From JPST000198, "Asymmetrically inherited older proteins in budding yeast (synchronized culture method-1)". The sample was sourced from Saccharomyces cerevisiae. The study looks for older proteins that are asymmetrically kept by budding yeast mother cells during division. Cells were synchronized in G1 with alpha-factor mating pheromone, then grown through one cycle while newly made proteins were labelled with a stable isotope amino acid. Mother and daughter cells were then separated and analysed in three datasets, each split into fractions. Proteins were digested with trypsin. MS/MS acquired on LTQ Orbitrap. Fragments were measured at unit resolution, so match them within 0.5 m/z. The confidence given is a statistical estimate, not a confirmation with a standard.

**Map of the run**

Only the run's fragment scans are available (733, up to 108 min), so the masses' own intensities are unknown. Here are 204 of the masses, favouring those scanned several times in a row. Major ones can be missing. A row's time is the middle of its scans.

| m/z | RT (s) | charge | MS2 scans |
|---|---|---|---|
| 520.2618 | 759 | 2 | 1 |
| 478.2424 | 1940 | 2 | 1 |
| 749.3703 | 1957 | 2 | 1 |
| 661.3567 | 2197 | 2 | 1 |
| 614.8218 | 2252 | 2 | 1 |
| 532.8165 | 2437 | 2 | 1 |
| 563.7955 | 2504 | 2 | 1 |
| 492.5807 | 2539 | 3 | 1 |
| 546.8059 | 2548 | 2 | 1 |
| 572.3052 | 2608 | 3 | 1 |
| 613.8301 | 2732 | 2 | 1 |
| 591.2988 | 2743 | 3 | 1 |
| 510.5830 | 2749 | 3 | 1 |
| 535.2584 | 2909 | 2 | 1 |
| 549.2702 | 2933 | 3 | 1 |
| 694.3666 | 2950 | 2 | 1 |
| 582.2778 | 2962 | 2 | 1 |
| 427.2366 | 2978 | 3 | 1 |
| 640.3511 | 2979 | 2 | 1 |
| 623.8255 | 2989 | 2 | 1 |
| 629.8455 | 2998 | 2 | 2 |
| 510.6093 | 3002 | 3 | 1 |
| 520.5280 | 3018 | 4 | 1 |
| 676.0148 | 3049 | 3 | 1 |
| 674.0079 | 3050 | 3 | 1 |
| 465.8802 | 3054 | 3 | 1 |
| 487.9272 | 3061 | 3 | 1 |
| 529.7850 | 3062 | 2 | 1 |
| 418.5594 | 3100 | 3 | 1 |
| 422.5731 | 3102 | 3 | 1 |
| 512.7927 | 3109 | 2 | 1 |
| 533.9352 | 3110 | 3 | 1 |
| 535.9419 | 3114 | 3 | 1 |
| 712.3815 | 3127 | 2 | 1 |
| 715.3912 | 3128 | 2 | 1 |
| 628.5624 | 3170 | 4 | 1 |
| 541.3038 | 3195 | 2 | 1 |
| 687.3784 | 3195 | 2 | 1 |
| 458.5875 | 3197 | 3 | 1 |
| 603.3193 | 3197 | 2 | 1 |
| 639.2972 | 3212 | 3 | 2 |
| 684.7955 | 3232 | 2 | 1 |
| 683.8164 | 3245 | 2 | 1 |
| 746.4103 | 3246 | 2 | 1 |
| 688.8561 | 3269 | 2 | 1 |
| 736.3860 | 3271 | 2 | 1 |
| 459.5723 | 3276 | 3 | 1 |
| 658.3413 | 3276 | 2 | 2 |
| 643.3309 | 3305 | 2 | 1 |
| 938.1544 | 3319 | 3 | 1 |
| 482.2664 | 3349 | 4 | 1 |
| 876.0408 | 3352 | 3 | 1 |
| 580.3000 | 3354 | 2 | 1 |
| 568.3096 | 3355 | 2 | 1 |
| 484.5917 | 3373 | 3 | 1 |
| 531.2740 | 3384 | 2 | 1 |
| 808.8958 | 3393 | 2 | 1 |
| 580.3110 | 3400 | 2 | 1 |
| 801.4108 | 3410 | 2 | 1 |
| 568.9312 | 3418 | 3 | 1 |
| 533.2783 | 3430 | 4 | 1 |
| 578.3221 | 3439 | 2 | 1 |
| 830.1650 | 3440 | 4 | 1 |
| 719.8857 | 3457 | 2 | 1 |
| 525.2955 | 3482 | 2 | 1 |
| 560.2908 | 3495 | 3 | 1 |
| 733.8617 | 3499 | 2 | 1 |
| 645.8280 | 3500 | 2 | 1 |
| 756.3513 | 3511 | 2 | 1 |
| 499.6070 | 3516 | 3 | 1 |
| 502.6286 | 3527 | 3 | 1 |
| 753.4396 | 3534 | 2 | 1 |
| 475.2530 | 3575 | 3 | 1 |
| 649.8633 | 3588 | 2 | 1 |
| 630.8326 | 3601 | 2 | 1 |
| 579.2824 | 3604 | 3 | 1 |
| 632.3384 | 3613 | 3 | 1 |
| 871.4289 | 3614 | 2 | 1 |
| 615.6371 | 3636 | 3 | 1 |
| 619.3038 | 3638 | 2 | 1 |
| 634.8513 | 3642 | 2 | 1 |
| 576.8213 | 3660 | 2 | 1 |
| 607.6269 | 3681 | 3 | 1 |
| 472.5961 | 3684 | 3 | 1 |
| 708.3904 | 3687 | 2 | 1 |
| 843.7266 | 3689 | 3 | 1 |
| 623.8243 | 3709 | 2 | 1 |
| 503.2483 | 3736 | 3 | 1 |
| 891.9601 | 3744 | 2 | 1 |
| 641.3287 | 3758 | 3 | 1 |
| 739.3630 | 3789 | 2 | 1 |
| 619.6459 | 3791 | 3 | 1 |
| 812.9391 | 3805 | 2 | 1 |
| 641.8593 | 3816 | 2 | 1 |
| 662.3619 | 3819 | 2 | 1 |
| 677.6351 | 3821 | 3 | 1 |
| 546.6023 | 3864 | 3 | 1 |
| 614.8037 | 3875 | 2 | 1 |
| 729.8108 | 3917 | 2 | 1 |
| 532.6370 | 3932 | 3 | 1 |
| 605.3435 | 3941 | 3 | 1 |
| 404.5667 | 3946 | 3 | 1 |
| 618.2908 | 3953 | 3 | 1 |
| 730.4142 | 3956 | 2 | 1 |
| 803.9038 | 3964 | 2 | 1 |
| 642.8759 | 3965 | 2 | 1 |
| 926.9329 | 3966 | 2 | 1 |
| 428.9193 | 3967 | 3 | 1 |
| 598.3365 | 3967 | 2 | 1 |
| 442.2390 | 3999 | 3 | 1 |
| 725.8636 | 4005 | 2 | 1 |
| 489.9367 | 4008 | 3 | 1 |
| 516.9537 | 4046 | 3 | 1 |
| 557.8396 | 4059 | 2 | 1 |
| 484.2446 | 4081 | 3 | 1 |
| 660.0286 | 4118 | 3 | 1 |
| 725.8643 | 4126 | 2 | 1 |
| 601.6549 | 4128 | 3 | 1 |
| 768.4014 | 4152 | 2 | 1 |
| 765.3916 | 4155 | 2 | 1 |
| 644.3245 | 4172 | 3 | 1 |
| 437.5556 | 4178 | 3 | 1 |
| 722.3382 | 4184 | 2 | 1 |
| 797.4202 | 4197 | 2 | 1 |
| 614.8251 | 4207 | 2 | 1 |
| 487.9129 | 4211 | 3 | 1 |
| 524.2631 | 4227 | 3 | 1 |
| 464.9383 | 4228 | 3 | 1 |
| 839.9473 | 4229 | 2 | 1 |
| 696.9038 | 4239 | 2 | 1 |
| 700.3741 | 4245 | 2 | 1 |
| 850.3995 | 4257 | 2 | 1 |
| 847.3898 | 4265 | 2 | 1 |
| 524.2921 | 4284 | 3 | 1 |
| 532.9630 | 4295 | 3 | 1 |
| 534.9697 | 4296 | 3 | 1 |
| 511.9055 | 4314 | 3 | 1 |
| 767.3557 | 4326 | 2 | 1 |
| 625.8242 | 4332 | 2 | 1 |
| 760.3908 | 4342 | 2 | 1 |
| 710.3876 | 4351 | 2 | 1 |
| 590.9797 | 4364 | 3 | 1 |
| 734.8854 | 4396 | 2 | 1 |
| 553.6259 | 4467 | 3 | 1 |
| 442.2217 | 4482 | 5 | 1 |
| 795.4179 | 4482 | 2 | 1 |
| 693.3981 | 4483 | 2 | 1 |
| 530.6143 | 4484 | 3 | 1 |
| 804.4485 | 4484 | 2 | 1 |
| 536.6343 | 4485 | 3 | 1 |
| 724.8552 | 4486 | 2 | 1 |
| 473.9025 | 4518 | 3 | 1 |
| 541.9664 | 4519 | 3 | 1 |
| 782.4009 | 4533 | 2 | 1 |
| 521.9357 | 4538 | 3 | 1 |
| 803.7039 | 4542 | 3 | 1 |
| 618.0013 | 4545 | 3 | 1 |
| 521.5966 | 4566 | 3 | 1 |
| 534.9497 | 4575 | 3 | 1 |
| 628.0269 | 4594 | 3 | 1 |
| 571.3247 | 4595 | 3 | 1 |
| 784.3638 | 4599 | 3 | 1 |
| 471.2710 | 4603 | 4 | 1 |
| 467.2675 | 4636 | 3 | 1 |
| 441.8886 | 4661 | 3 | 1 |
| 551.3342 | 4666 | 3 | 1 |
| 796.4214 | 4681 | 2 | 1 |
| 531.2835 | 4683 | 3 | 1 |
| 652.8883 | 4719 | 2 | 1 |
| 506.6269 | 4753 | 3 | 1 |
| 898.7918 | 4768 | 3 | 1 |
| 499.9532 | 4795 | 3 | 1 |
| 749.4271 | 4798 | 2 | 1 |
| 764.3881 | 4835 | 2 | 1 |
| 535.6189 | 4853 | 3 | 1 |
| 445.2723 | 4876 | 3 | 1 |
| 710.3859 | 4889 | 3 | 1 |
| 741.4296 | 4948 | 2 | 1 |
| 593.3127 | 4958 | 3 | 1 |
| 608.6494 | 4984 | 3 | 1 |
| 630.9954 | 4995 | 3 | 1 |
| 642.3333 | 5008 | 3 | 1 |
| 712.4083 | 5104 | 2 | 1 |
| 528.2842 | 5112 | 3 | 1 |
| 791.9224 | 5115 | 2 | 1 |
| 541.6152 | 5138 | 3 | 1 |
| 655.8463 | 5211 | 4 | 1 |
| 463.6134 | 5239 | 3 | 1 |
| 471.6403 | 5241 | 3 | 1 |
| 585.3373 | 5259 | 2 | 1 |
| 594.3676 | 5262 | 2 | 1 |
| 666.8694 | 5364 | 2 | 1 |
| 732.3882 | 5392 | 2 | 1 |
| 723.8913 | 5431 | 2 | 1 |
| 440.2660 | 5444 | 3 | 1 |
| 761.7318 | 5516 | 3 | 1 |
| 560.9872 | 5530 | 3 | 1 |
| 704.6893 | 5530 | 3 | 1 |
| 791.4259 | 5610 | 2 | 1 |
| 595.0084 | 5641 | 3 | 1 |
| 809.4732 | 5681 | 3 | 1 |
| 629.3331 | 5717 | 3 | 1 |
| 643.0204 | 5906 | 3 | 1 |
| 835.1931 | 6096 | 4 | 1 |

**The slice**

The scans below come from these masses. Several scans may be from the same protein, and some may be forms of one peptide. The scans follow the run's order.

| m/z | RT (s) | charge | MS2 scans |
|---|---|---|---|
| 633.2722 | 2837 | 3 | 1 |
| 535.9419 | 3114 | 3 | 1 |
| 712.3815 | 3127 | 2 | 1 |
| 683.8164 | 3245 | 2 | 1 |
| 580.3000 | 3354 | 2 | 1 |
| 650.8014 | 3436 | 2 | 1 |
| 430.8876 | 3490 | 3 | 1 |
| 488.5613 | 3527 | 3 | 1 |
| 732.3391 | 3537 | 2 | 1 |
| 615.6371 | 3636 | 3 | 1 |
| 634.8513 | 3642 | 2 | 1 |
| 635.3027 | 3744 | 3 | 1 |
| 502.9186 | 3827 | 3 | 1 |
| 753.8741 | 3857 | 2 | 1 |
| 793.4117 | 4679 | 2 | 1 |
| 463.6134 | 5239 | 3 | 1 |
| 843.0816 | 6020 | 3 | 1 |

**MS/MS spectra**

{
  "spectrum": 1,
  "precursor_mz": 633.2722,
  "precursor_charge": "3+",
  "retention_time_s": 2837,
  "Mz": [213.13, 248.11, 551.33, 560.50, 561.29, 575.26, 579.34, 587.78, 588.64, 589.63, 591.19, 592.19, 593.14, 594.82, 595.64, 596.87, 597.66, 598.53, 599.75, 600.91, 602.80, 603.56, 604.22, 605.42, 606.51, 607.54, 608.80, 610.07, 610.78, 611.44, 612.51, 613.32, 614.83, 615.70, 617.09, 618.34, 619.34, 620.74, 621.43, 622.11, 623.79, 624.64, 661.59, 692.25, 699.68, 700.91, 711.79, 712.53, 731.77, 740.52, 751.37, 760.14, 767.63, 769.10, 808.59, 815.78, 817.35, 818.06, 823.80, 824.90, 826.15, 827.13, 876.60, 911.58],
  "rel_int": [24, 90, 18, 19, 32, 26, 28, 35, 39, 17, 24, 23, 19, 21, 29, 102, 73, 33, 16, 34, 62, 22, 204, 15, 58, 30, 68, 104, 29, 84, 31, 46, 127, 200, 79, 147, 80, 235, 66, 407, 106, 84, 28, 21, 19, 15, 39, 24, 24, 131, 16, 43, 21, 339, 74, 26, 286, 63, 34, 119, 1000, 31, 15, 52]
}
Candidate: SC[Carbamidomethyl]NGGTDGHTC[Carbamidomethyl]GLNWQK[Label:13C(6)] [99%]
From: Mannan endo-1,6-alpha-mannosidase DFG5 (DFG5, Q05031)
Matched peaks:
911.58 → y(7)
575.26 → y(9)++
711.79 → y(12)++
740.52 → y(13)++
769.10 → y(14)++
826.15 → y(15)++
248.11 → b(2)
692.25 → b(7)
602.80 → b(12)++
604.22 → y(10)++ or y(16)+++
817.35 → y(15)-NH3++ or y(15)-H2O++

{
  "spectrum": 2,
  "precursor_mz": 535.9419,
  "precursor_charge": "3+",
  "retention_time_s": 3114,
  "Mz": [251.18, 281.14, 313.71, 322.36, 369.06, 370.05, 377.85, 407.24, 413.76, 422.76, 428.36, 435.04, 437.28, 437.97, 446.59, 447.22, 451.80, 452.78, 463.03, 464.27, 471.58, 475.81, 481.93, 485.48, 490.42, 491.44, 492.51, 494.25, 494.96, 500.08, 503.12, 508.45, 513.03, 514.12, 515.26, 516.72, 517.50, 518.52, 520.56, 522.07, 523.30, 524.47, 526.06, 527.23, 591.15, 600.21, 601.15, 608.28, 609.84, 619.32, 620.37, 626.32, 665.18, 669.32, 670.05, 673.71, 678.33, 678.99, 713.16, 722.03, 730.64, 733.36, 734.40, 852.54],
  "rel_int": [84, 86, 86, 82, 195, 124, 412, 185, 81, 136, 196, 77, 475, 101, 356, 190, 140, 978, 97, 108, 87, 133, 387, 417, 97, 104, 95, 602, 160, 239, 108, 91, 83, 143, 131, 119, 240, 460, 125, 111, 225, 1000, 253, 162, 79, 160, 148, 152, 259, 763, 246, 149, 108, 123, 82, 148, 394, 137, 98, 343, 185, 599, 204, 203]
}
Candidate: YSHTHQLNPDFIK[Label:13C(6)] [98%]
From: Acetolactate synthase catalytic subunit, mitochondrial (ILV2, P07342)
Matched peaks:
852.54 → y(7)
609.84 → y(10)++
678.33 → y(11)++
452.78 → y(11)+++
722.03 → y(12)++
251.18 → b(2)
626.32 → b(5)
377.85 → b(6)++
485.48 → b(12)+++
481.93 → y(12)+++ or y(8)-H2O++
608.28 → b(5)-H2O or y(5)-NH3

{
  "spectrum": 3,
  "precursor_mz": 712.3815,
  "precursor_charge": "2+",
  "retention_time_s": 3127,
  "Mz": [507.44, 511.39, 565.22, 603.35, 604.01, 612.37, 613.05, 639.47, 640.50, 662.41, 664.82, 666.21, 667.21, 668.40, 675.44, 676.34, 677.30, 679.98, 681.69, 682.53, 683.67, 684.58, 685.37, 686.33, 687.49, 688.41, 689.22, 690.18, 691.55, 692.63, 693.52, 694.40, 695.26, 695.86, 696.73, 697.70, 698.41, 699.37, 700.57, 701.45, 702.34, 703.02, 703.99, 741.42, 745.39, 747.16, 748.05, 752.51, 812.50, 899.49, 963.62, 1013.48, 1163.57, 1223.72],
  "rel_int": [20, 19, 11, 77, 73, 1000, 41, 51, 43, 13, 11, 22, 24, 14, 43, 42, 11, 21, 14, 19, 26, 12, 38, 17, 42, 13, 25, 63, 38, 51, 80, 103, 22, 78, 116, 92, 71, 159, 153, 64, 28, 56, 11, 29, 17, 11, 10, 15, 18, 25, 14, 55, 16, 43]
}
Candidate: SIPINSATEHLNK [99%]
From: Resistance to glucose repression protein 1 (REG1, Q00816)
Matched peaks:
741.42 → y(6)
899.49 → y(8)
1013.48 → y(9)
1223.72 → y(11)
612.37 → b(6)

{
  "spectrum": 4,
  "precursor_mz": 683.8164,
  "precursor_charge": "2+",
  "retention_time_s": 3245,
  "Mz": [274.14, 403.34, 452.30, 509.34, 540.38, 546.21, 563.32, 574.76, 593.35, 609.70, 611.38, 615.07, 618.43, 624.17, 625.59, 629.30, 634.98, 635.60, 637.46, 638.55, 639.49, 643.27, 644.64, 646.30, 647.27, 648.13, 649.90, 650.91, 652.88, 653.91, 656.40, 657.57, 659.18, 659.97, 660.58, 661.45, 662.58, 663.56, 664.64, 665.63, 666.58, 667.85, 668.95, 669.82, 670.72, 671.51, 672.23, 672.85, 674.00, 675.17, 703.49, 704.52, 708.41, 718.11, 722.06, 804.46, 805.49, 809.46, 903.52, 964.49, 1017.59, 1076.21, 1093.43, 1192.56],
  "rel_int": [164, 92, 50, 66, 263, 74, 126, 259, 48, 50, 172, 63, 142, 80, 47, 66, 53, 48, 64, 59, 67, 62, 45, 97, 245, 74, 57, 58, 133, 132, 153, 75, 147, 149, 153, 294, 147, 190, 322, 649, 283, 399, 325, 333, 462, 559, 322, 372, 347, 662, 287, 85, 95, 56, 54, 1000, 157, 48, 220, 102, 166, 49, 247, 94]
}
Candidate: MSMNVTYHEVR [99%]
From: Translation initiation factor eIF2B subunit epsilon (GCD6, P32501)
Matched peaks:
274.14 → y(2)
403.34 → y(3)
540.38 → y(4)
703.49 → y(5)
804.46 → y(6)
903.52 → y(7)
452.30 → y(7)++
1017.59 → y(8)
509.34 → y(8)++
574.76 → y(9)++
618.43 → y(10)++
563.32 → b(5)
964.49 → b(8)
1093.43 → b(9)
1192.56 → b(10)
546.21 → b(5)-NH3
646.30 → b(6)-H2O
647.27 → b(6)-NH3
809.46 → b(7)-H2O
675.17 → p-H2O++
648.13 → b(6)-NH3 M+1
704.52 → y(5) M+1
805.49 → y(6) M+1

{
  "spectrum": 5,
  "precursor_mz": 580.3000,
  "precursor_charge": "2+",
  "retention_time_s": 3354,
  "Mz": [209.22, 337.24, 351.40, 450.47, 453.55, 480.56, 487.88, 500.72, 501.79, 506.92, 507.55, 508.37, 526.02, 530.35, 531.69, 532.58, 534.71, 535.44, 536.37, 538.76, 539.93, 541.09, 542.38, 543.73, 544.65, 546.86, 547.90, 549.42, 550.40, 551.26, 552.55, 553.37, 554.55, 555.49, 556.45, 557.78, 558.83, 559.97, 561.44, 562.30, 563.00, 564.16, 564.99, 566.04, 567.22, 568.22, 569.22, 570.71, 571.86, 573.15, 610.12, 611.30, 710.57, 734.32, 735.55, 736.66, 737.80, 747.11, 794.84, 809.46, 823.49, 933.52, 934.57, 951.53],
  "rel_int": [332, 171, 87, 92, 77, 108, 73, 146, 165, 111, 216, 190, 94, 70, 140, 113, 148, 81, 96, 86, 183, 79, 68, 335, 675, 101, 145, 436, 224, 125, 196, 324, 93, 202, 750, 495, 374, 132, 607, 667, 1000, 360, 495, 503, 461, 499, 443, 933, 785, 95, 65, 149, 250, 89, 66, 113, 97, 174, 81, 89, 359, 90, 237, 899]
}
Candidate: AHQLVMEGFK [99%]
From: Serine/threonine-protein phosphatase PP1-1 (SIT4, P20604)
Matched peaks:
351.40 → y(3)
611.30 → y(5)
710.57 → y(6)
823.49 → y(7)
951.53 → y(8)
209.22 → b(2)
337.24 → b(3)
450.47 → b(4)
549.42 → b(5)
809.46 → b(7)
934.57 → y(8)-NH3

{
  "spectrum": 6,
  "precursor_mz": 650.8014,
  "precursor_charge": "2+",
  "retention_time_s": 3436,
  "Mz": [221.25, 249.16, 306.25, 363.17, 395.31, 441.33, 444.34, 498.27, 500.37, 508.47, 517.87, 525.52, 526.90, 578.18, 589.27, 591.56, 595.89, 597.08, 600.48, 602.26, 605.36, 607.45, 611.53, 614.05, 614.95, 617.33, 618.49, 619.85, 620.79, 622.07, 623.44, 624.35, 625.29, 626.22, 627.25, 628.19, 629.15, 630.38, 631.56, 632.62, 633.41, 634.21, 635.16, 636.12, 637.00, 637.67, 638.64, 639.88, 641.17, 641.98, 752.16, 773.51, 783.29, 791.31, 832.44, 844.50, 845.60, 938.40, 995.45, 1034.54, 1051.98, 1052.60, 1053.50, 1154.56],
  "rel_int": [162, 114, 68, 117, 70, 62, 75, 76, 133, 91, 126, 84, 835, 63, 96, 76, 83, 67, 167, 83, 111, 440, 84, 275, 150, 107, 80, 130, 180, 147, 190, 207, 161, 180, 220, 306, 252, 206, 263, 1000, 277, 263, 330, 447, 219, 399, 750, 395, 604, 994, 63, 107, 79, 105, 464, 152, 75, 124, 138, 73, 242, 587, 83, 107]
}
Candidate: TFGYGQFHTDK [99%]
From: Killer toxin-resistance protein 5 (KRE5, P22023)
Matched peaks:
363.17 → y(3)
500.37 → y(4)
832.44 → y(7)
995.45 → y(8)
1052.60 → y(9)
526.90 → y(9)++
600.48 → y(10)++
249.16 → b(2)
306.25 → b(3)
938.40 → b(8)
1154.56 → b(10)
1034.54 → y(9)-H2O
591.56 → y(10)-H2O++
783.29 → b(7)-H2O
221.25 → a(2)
441.33 → a(4)
641.98 → p-H2O++
1053.50 → y(9) M+1

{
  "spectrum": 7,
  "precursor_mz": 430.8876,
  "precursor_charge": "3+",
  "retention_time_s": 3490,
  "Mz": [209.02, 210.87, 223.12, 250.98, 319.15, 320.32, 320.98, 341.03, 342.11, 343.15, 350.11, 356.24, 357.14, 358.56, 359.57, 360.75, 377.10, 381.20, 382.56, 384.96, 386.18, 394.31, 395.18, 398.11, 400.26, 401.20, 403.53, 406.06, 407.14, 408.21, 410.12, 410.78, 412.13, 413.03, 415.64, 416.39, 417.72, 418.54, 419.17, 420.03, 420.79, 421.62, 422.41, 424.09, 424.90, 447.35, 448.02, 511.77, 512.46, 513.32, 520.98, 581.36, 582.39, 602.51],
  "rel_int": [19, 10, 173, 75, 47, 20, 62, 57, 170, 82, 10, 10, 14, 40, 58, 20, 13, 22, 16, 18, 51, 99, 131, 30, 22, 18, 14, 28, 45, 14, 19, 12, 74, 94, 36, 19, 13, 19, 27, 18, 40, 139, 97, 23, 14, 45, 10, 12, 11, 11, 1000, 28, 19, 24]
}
Candidate: SYFNEHPVIGK [95%]
From: Transcription factor tau 95 kDa subunit (TFC1, P32367)
Matched peaks:
447.35 → y(8)++
520.98 → y(9)++
602.51 → y(10)++
250.98 → b(2)
398.11 → b(3)
223.12 → a(2)

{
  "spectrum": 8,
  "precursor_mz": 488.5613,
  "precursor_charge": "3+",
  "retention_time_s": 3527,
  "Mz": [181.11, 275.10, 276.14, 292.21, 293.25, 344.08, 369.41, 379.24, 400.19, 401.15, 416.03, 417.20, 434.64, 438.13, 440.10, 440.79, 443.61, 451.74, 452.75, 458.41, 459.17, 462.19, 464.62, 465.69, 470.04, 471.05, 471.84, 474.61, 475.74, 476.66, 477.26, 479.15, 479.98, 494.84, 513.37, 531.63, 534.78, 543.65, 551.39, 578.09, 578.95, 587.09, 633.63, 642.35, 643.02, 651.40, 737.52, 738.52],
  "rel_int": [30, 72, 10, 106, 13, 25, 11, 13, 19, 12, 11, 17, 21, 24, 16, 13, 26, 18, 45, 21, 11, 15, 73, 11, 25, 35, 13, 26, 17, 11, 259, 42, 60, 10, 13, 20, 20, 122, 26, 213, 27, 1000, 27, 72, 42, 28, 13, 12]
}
Candidate: YQSPNHWEFAGK [99%]
From: tRNA (guanine-N(7)-)-methyltransferase non-catalytic subunit TRM82 (TRM82, Q03774)
Matched peaks:
551.39 → y(5)
543.65 → y(9)++
587.09 → y(10)++
292.21 → b(2)
578.09 → y(10)-H2O++

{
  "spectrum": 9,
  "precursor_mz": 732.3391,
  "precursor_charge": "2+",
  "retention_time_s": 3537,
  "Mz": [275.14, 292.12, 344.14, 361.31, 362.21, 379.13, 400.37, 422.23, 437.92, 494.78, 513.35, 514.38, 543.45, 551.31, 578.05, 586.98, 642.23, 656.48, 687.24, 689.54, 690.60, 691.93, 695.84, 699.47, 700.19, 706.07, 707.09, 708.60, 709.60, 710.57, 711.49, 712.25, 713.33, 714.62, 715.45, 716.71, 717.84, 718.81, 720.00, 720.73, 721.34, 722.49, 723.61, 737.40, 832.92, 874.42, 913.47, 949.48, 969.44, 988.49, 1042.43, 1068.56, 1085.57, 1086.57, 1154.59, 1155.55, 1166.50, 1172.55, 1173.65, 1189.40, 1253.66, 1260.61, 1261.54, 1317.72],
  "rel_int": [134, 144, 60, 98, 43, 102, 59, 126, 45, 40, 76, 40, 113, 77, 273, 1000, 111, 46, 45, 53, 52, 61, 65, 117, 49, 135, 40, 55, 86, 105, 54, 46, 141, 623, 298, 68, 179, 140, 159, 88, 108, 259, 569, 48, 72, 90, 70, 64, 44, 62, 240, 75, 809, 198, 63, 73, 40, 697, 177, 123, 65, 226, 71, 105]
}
Same neutral mass as scan 8, at another charge and at about the same time. Shared peaks include scan 8's b(2), y(5), y(9)++ and y(10)++.
Candidate: YQSPNHWEFAGK [99%]
From: tRNA (guanine-N(7)-)-methyltransferase non-catalytic subunit TRM82 (TRM82, Q03774)
Matched peaks:
422.23 → y(4)
551.31 → y(5)
737.40 → y(6)
874.42 → y(7)
437.92 → y(7)++
988.49 → y(8)
494.78 → y(8)++
1085.57 → y(9)
543.45 → y(9)++
1172.55 → y(10)
586.98 → y(10)++
292.12 → b(2)
379.13 → b(3)
913.47 → b(7)
1042.43 → b(8)
1189.40 → b(9)
1260.61 → b(10)
1068.56 → y(9)-NH3
1154.59 → y(10)-H2O
1155.55 → y(10)-NH3
275.14 → y(3) or b(2)-NH3
723.61 → p-H2O++
1086.57 → y(9) M+1
1173.65 → y(10) M+1
1261.54 → b(10) M+1

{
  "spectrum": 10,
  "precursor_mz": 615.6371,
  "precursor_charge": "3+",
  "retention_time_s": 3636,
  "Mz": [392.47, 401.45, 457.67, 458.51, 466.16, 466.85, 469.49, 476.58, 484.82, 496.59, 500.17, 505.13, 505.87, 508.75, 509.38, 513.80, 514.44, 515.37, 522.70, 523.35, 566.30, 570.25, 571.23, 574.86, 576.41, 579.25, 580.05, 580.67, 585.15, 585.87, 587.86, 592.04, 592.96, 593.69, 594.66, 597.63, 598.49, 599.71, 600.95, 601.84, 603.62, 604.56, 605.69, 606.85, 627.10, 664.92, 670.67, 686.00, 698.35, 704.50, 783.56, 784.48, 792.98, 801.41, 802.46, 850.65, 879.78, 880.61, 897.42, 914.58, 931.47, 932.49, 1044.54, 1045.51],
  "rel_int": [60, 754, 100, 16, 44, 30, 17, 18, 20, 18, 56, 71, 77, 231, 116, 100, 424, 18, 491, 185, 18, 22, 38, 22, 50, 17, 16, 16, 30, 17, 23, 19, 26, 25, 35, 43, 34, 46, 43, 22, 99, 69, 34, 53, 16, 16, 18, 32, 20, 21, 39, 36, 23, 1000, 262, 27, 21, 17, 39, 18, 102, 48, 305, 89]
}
Candidate: FENHMSNALPQTTINK [99%]
From: Diphthine--ammonia ligase (DPH6, Q12429)
Matched peaks:
576.41 → y(5)
704.50 → y(6)
801.41 → y(7)
401.45 → y(7)++
931.47 → b(8)
1044.54 → b(9)
522.70 → b(9)++
686.00 → b(12)++
792.98 → b(14)++
783.56 → y(7)-H2O
513.80 → b(9)-H2O++
802.46 → y(7) M+1
932.49 → b(8) M+1
1045.51 → b(9) M+1

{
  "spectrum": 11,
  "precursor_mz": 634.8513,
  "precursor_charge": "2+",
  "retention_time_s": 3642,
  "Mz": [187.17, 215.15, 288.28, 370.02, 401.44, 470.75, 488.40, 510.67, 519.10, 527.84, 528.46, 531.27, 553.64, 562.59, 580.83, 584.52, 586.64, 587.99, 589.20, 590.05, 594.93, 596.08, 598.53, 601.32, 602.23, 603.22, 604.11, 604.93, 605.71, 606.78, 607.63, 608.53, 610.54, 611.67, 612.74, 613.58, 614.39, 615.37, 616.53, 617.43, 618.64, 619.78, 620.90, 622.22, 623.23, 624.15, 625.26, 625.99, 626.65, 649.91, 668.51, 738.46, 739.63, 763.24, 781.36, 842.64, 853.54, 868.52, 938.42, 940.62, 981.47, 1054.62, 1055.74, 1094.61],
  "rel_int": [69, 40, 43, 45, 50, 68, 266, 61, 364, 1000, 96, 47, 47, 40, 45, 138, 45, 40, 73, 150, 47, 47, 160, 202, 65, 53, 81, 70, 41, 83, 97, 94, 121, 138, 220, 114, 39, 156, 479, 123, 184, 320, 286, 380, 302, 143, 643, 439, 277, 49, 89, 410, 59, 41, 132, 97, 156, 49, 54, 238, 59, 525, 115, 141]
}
Candidate: TINSDHLSLIR [99%]
From: tRNA (guanosine(18)-2'-O)-methyltransferase (TRM3, Q07527)
Matched peaks:
288.28 → y(2)
401.44 → y(3)
488.40 → y(4)
601.32 → y(5)
738.46 → y(6)
370.02 → y(6)++
853.54 → y(7)
940.62 → y(8)
470.75 → y(8)++
1054.62 → y(9)
527.84 → y(9)++
215.15 → b(2)
531.27 → b(5)
781.36 → b(7)
868.52 → b(8)
981.47 → b(9)
1094.61 → b(10)
187.17 → a(2)
584.52 → y(10)++ or y(5)-NH3
625.99 → p-H2O++
602.23 → y(5) M+1
739.63 → y(6) M+1
1055.74 → y(9) M+1

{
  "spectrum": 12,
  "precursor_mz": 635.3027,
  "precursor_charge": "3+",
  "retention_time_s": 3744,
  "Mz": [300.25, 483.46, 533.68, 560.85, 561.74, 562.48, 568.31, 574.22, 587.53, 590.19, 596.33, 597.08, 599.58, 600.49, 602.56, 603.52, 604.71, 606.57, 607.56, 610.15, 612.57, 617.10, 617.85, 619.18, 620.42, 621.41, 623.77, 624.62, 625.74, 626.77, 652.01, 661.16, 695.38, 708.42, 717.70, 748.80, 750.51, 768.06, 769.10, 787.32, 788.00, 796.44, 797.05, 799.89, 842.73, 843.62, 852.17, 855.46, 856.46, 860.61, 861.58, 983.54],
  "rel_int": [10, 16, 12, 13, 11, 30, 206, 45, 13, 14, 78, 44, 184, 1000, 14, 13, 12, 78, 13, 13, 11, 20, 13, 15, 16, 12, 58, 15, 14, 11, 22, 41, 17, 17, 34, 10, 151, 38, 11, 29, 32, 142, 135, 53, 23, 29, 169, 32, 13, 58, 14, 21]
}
Candidate: SPQGTIEAHQFSNSSWK [99%]
From: Protein DOA1 (DOA1, P36037)
Matched peaks:
855.46 → y(7)
983.54 → y(8)
596.33 → y(10)++
768.06 → y(13)++
796.44 → y(14)++
860.61 → y(15)++
574.22 → y(15)+++
606.57 → y(16)+++
600.49 → y(16)-H2O+++
568.31 → y(15)-H2O+++ or y(15)-NH3+++
856.46 → y(7) M+1

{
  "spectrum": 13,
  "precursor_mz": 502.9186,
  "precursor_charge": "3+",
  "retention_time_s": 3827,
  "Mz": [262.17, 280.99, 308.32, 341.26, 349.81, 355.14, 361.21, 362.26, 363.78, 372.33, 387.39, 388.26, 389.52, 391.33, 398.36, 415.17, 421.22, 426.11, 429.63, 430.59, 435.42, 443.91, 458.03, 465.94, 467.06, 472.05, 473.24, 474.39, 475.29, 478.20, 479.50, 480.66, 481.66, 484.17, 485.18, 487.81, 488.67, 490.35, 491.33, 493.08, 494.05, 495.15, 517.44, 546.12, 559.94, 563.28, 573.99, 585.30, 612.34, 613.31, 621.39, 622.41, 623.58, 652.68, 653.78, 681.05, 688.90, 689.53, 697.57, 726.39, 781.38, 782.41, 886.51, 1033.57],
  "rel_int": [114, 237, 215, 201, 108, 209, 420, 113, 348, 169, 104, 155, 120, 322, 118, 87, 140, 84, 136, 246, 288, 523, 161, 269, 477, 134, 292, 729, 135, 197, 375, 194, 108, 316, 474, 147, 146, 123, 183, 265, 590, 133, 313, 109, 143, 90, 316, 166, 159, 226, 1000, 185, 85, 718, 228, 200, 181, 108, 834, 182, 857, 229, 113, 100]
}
Candidate: ISHYPQC[Carbamidomethyl]FIVDK [99%]
From: tRNA (guanine-N(7)-)-methyltransferase non-catalytic subunit TRM82 (TRM82, Q03774)
Matched peaks:
262.17 → y(2)
361.21 → y(3)
474.39 → y(4)
621.39 → y(5)
781.38 → y(6)
391.33 → y(6)++
585.30 → y(9)++
697.57 → y(11)++
726.39 → b(6)
363.78 → b(6)++
886.51 → b(7)
443.91 → b(7)++
1033.57 → b(8)
517.44 → b(8)++
573.99 → b(9)++
681.05 → b(11)++
362.26 → y(3) M+1
475.29 → y(4) M+1
622.41 → y(5) M+1
782.41 → y(6) M+1

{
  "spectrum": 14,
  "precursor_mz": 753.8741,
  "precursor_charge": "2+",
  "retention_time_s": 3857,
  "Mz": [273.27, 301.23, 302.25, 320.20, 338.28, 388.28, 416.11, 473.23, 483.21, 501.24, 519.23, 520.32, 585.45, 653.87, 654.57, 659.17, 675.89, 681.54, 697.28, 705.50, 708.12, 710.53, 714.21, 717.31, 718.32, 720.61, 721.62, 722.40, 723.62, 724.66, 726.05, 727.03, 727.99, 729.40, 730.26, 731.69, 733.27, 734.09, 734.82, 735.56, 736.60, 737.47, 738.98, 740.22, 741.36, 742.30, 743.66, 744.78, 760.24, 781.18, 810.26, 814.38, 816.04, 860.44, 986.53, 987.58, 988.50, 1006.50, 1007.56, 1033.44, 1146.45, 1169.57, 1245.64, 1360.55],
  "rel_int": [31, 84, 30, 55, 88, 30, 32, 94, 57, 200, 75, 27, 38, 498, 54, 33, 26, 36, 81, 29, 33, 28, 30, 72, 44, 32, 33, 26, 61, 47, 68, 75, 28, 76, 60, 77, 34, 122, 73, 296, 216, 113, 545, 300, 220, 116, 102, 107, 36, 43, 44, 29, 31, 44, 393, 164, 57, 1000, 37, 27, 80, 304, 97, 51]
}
The same neutral mass as scan 13, in a different charge state. The peaks in common include scan 13's b(8), y(9)++ and y(11)++.
Candidate: ISHYPQC[Carbamidomethyl]FIVDK [99%]
From: tRNA (guanine-N(7)-)-methyltransferase non-catalytic subunit TRM82 (TRM82, Q03774)
Matched peaks:
1006.50 → y(8)
1169.57 → y(9)
585.45 → y(9)++
653.87 → y(10)++
697.28 → y(11)++
338.28 → b(3)
501.24 → b(4)
1033.44 → b(8)
1146.45 → b(9)
1245.64 → b(10)
1360.55 → b(11)
320.20 → b(3)-H2O
483.21 → b(4)-H2O
473.23 → a(4)
744.78 → p-H2O++
1007.56 → y(8) M+1

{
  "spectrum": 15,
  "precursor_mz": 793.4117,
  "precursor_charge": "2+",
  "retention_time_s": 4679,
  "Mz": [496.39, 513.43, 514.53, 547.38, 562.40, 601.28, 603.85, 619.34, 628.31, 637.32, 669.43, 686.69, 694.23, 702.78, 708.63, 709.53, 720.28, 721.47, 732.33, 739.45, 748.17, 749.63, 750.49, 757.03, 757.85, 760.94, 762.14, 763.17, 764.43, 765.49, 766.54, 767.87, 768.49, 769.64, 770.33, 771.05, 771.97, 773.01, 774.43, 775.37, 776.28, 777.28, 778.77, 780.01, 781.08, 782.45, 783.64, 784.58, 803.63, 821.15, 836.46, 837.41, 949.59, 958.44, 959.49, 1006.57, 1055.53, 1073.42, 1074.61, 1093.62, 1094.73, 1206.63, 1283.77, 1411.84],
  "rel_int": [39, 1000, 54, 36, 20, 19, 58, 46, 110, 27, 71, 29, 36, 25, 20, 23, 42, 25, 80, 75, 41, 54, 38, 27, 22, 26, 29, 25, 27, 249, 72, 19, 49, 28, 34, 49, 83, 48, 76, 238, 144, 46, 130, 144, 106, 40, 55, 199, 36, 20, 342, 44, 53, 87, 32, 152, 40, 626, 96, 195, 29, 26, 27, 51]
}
Candidate: FTMLSGIAHDPIQR [99%]
From: L-2-aminoadipate reductase (LYS2, P07702)
Matched peaks:
513.43 → y(4)
628.31 → y(5)
765.49 → y(6)
836.46 → y(7)
949.59 → y(8)
1006.57 → y(9)
1093.62 → y(10)
547.38 → y(10)++
1206.63 → y(11)
669.43 → y(12)++
637.32 → b(6)
958.44 → b(9)
1073.42 → b(10)
1283.77 → b(12)
1411.84 → b(13)
496.39 → y(4)-NH3
562.40 → b(5)-H2O
619.34 → b(6)-H2O
732.33 → b(7)-H2O
1055.53 → b(10)-H2O
784.58 → p-H2O++
514.53 → y(4) M+1
766.54 → y(6) M+1
837.41 → y(7) M+1
959.49 → b(9) M+1
1074.61 → b(10) M+1
1094.73 → y(10) M+1

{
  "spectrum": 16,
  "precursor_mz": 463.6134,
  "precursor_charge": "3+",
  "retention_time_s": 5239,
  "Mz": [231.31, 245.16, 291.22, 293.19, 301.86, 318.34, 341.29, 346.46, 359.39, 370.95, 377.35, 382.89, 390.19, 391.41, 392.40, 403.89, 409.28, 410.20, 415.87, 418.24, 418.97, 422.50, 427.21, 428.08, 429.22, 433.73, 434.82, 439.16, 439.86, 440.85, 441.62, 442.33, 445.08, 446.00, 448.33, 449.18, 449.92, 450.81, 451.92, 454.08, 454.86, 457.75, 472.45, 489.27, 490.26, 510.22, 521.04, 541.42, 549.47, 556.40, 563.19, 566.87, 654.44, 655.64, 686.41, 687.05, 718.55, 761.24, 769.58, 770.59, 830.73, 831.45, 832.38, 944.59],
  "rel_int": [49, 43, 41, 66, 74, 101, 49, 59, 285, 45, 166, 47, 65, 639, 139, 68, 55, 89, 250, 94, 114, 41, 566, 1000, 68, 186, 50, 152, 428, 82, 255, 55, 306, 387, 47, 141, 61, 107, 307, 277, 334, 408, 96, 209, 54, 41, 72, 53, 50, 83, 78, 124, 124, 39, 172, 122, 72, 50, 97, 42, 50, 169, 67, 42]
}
Candidate: QQLHLDLLPAIK [99%]
From: Biotin--protein ligase (BPL1, P48445)
Matched peaks:
428.08 → y(4)
541.42 → y(5)
654.44 → y(6)
769.58 → y(7)
441.62 → y(8)++
510.22 → y(9)++
566.87 → y(10)++
410.20 → y(4)-H2O
489.27 → b(4)-H2O
359.39 → b(6)-H2O++
415.87 → b(7)-H2O++
472.45 → b(8)-H2O++
556.40 → b(10)-H2O++
457.75 → p-H2O+++
429.22 → y(4) M+1
655.64 → y(6) M+1
770.59 → y(7) M+1

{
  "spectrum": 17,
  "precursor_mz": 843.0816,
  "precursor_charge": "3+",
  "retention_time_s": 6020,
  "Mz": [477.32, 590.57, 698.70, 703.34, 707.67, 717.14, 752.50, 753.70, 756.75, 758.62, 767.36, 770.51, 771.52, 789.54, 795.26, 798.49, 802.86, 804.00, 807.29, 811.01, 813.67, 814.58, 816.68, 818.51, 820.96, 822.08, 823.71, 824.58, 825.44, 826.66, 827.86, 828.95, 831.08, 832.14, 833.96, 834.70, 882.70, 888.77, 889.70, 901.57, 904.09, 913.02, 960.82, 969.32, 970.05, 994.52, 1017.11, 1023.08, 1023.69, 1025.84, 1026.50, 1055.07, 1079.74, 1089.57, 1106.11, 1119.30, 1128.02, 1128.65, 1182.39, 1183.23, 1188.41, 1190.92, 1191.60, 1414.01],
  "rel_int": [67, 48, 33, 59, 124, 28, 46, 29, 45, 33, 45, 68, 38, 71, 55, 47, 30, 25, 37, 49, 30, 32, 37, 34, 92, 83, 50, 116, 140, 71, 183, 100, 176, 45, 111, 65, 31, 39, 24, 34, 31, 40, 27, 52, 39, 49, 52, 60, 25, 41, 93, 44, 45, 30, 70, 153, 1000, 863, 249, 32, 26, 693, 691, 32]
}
Candidate: SGQPLTDAHYQSFTYQILC[Carbamidomethyl]GLK [99%]
From: Mitogen-activated protein kinase SLT2/MPK1 (SLT2, Q00772)
Matched peaks:
477.32 → y(4)
703.34 → y(6)
994.52 → y(8)
811.01 → y(13)++
1023.08 → y(17)++
1079.74 → y(18)++
1128.02 → y(19)++
770.51 → b(8)
767.36 → b(14)++
913.02 → b(16)++
1106.11 → b(19)++
1190.92 → b(21)++
1119.30 → y(19)-H2O++
771.52 → b(8) M+1

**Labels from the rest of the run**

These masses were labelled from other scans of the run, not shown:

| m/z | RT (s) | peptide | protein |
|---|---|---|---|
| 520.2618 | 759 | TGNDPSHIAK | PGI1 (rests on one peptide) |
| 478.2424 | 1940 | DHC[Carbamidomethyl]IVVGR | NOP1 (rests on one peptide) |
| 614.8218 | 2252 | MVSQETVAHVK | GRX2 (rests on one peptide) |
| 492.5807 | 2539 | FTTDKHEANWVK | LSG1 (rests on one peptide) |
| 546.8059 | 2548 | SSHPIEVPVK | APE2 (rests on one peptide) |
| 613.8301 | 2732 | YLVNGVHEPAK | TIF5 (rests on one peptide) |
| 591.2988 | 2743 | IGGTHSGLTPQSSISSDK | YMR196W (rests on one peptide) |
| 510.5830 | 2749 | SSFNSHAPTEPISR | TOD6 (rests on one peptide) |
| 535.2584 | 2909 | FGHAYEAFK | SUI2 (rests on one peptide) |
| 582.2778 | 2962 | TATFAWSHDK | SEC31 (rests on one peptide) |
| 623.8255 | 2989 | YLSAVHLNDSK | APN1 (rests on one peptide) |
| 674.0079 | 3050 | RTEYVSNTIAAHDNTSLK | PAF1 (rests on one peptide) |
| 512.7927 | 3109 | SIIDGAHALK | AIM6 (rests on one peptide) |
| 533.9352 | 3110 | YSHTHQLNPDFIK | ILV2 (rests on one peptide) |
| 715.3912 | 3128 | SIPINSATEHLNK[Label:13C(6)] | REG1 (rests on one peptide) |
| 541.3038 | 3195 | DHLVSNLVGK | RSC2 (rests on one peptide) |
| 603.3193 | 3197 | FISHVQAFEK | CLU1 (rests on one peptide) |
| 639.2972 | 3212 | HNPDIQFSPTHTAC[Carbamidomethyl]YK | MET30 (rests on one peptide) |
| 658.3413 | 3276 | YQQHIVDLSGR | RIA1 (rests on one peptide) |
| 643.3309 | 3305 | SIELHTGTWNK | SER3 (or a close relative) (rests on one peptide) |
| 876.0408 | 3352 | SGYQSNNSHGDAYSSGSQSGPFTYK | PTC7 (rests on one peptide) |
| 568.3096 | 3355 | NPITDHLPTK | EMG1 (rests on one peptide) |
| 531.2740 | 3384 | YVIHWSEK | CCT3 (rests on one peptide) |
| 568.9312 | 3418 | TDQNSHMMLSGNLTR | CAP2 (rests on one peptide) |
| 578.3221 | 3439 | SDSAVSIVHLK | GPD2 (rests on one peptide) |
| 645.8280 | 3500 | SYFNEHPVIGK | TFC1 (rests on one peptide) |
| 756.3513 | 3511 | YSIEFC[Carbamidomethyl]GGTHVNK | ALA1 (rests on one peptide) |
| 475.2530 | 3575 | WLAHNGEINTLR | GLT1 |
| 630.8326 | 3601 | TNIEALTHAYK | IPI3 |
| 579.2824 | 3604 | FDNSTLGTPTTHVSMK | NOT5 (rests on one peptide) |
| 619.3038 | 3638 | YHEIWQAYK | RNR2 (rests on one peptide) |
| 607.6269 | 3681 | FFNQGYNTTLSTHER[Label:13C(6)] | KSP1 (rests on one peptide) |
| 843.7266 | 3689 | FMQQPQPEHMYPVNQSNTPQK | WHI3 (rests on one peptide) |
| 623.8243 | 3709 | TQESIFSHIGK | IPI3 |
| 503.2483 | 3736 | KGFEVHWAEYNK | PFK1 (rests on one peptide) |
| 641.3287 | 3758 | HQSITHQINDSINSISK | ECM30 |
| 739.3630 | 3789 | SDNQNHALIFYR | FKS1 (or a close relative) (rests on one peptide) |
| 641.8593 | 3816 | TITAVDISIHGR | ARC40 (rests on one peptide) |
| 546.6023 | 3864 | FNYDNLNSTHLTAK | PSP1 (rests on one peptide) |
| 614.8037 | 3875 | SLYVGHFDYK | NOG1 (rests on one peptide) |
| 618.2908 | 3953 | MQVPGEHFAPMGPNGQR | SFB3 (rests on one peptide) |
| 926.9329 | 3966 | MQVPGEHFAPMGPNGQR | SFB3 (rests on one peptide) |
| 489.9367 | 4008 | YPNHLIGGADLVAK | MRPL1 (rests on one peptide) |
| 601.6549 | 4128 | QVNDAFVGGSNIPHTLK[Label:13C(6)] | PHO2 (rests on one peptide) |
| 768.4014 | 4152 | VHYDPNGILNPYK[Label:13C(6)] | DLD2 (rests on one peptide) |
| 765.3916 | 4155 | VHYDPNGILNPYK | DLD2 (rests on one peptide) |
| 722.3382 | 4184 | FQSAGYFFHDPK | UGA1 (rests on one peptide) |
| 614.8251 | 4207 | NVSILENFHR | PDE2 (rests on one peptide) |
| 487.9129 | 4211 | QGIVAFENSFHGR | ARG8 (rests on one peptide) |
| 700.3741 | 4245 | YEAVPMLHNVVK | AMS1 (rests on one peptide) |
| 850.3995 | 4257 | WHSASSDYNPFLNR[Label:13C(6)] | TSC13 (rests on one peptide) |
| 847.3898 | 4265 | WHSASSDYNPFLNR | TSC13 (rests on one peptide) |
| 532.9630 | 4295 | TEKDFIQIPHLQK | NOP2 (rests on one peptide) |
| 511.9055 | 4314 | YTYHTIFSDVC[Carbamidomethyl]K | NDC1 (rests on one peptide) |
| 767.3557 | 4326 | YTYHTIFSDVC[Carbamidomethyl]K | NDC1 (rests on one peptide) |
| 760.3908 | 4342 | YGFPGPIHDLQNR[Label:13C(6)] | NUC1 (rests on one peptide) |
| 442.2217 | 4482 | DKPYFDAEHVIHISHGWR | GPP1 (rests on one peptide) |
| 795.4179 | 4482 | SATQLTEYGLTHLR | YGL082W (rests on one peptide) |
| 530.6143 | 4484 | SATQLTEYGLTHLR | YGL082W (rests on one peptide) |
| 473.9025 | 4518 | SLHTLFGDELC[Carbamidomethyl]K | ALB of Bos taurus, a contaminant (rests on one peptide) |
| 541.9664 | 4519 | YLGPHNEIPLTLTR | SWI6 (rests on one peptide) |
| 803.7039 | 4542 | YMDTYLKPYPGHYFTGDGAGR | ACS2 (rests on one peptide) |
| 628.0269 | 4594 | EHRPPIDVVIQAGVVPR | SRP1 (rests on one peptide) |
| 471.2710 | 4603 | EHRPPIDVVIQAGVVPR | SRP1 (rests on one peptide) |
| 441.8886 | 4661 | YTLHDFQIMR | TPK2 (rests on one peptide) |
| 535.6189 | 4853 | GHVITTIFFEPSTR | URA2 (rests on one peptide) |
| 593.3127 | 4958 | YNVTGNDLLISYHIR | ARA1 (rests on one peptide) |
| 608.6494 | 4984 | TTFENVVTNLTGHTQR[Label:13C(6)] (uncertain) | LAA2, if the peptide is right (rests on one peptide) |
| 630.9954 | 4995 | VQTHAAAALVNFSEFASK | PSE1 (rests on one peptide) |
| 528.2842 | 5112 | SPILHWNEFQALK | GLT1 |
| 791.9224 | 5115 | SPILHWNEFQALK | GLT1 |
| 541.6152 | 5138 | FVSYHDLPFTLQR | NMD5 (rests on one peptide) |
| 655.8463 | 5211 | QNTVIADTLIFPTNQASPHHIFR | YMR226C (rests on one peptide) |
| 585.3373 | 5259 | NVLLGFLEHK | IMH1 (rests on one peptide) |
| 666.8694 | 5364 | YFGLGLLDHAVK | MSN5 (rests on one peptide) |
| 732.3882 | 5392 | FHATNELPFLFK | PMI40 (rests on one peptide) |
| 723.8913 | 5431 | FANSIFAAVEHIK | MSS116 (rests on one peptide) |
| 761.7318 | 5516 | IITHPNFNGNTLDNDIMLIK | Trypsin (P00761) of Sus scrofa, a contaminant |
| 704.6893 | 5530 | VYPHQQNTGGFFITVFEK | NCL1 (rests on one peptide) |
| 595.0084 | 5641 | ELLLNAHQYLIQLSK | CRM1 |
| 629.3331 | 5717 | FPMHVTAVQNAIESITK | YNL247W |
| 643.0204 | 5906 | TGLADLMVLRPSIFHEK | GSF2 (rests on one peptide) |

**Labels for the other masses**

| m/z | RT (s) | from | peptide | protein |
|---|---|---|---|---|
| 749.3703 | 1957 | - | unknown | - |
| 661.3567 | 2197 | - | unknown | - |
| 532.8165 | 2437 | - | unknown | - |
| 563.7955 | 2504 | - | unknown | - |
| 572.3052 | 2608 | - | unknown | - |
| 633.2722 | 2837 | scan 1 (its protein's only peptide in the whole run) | SC[Carbamidomethyl]NGGTDGHTC[Carbamidomethyl]GLNWQK[Label:13C(6)] | DFG5 (rests on one peptide) |
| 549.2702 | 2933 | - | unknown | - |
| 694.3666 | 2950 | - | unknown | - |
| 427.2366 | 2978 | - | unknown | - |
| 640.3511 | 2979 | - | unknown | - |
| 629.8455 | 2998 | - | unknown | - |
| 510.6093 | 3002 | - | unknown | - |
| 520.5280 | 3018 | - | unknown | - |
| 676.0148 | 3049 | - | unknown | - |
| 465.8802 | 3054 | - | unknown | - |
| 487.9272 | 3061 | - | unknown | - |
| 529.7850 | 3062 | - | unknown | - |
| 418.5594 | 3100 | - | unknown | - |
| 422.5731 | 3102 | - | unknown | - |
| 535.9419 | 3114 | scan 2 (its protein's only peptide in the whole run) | YSHTHQLNPDFIK[Label:13C(6)] | ILV2 (rests on one peptide) |
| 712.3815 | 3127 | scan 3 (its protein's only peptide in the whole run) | SIPINSATEHLNK | REG1 (rests on one peptide) |
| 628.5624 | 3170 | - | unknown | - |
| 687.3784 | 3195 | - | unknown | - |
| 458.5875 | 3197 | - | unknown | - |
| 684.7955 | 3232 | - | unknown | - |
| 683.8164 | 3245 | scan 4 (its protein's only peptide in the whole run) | MSMNVTYHEVR | GCD6 (rests on one peptide) |
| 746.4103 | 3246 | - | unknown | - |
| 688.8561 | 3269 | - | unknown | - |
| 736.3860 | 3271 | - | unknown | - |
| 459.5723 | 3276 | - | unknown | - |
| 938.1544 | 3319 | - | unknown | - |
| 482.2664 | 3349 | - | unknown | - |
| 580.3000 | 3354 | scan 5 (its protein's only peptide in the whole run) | AHQLVMEGFK | SIT4 (rests on one peptide) |
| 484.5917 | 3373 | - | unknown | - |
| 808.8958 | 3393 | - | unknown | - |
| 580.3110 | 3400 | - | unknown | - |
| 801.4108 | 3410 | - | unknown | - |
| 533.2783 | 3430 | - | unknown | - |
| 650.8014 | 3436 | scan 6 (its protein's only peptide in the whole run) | TFGYGQFHTDK | KRE5 (rests on one peptide) |
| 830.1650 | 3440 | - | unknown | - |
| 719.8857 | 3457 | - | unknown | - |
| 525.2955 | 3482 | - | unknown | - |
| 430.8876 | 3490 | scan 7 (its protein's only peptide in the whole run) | SYFNEHPVIGK | TFC1 (rests on one peptide) |
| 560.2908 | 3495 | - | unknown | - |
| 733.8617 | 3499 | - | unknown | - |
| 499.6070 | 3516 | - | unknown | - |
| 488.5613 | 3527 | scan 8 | YQSPNHWEFAGK | TRM82 |
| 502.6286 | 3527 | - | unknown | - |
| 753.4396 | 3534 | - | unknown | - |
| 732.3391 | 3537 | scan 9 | YQSPNHWEFAGK | TRM82 |
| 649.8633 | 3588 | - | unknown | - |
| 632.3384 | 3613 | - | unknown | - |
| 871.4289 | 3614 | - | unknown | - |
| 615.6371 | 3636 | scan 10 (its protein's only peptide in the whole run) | FENHMSNALPQTTINK | DPH6 (rests on one peptide) |
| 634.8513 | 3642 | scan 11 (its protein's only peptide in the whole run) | TINSDHLSLIR | TRM3 (rests on one peptide) |
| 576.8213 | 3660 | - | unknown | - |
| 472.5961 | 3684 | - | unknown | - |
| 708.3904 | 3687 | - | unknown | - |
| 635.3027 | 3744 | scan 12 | SPQGTIEAHQFSNSSWK | DOA1 |
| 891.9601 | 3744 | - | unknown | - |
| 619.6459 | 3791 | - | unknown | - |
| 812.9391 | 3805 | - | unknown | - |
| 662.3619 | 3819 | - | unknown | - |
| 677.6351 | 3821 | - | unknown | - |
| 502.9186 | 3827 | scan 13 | ISHYPQC[Carbamidomethyl]FIVDK | TRM82 |
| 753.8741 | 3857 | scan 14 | ISHYPQC[Carbamidomethyl]FIVDK | TRM82 |
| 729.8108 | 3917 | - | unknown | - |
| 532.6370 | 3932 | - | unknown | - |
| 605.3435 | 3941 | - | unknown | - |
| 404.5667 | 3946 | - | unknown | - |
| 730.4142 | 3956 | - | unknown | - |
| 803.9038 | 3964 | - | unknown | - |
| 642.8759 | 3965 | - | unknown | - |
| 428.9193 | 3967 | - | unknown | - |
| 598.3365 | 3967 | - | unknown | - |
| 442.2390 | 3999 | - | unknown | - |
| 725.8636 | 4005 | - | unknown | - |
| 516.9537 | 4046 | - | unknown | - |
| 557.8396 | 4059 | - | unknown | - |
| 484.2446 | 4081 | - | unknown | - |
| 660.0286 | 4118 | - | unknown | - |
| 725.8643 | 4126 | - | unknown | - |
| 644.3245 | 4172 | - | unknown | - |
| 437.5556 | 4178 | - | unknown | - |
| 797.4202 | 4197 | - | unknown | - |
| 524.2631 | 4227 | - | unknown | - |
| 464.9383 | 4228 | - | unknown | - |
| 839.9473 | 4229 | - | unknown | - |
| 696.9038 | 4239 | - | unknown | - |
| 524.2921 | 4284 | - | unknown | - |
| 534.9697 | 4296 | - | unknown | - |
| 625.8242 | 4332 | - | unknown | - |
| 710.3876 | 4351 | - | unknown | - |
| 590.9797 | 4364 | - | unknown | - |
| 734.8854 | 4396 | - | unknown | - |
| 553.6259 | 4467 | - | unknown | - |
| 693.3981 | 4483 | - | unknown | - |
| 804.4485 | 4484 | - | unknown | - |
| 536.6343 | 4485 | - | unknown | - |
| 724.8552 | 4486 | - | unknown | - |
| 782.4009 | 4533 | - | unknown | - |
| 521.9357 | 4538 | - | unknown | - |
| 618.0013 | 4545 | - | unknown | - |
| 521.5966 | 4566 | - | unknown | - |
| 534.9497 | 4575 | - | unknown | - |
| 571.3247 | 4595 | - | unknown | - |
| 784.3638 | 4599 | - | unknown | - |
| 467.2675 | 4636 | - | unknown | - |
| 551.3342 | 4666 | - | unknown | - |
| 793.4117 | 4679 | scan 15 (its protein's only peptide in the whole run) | FTMLSGIAHDPIQR | LYS2 (rests on one peptide) |
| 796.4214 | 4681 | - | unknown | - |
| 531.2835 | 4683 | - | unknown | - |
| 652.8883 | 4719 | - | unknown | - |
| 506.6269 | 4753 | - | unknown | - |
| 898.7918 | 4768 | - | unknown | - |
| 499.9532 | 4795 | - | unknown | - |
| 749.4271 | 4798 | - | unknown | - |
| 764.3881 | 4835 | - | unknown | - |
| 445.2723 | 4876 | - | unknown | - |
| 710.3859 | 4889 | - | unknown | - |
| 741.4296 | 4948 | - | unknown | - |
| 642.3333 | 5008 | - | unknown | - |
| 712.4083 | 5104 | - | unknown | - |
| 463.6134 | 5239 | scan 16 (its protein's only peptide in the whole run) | QQLHLDLLPAIK | BPL1 (rests on one peptide) |
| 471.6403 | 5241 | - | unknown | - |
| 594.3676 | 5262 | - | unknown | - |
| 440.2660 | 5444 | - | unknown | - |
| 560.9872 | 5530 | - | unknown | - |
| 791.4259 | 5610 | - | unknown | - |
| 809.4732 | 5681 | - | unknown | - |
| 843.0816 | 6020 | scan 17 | SGQPLTDAHYQSFTYQILC[Carbamidomethyl]GLK | SLT2 |
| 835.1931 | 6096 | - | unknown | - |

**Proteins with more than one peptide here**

- Scans 8, 9, 13 and 14: 2 peptides of tRNA (guanine-N(7)-)-methyltransferase non-catalytic subunit TRM82 (TRM82, Q03774). These scans cover residues 32-43 and 224-235 of its 444 residues.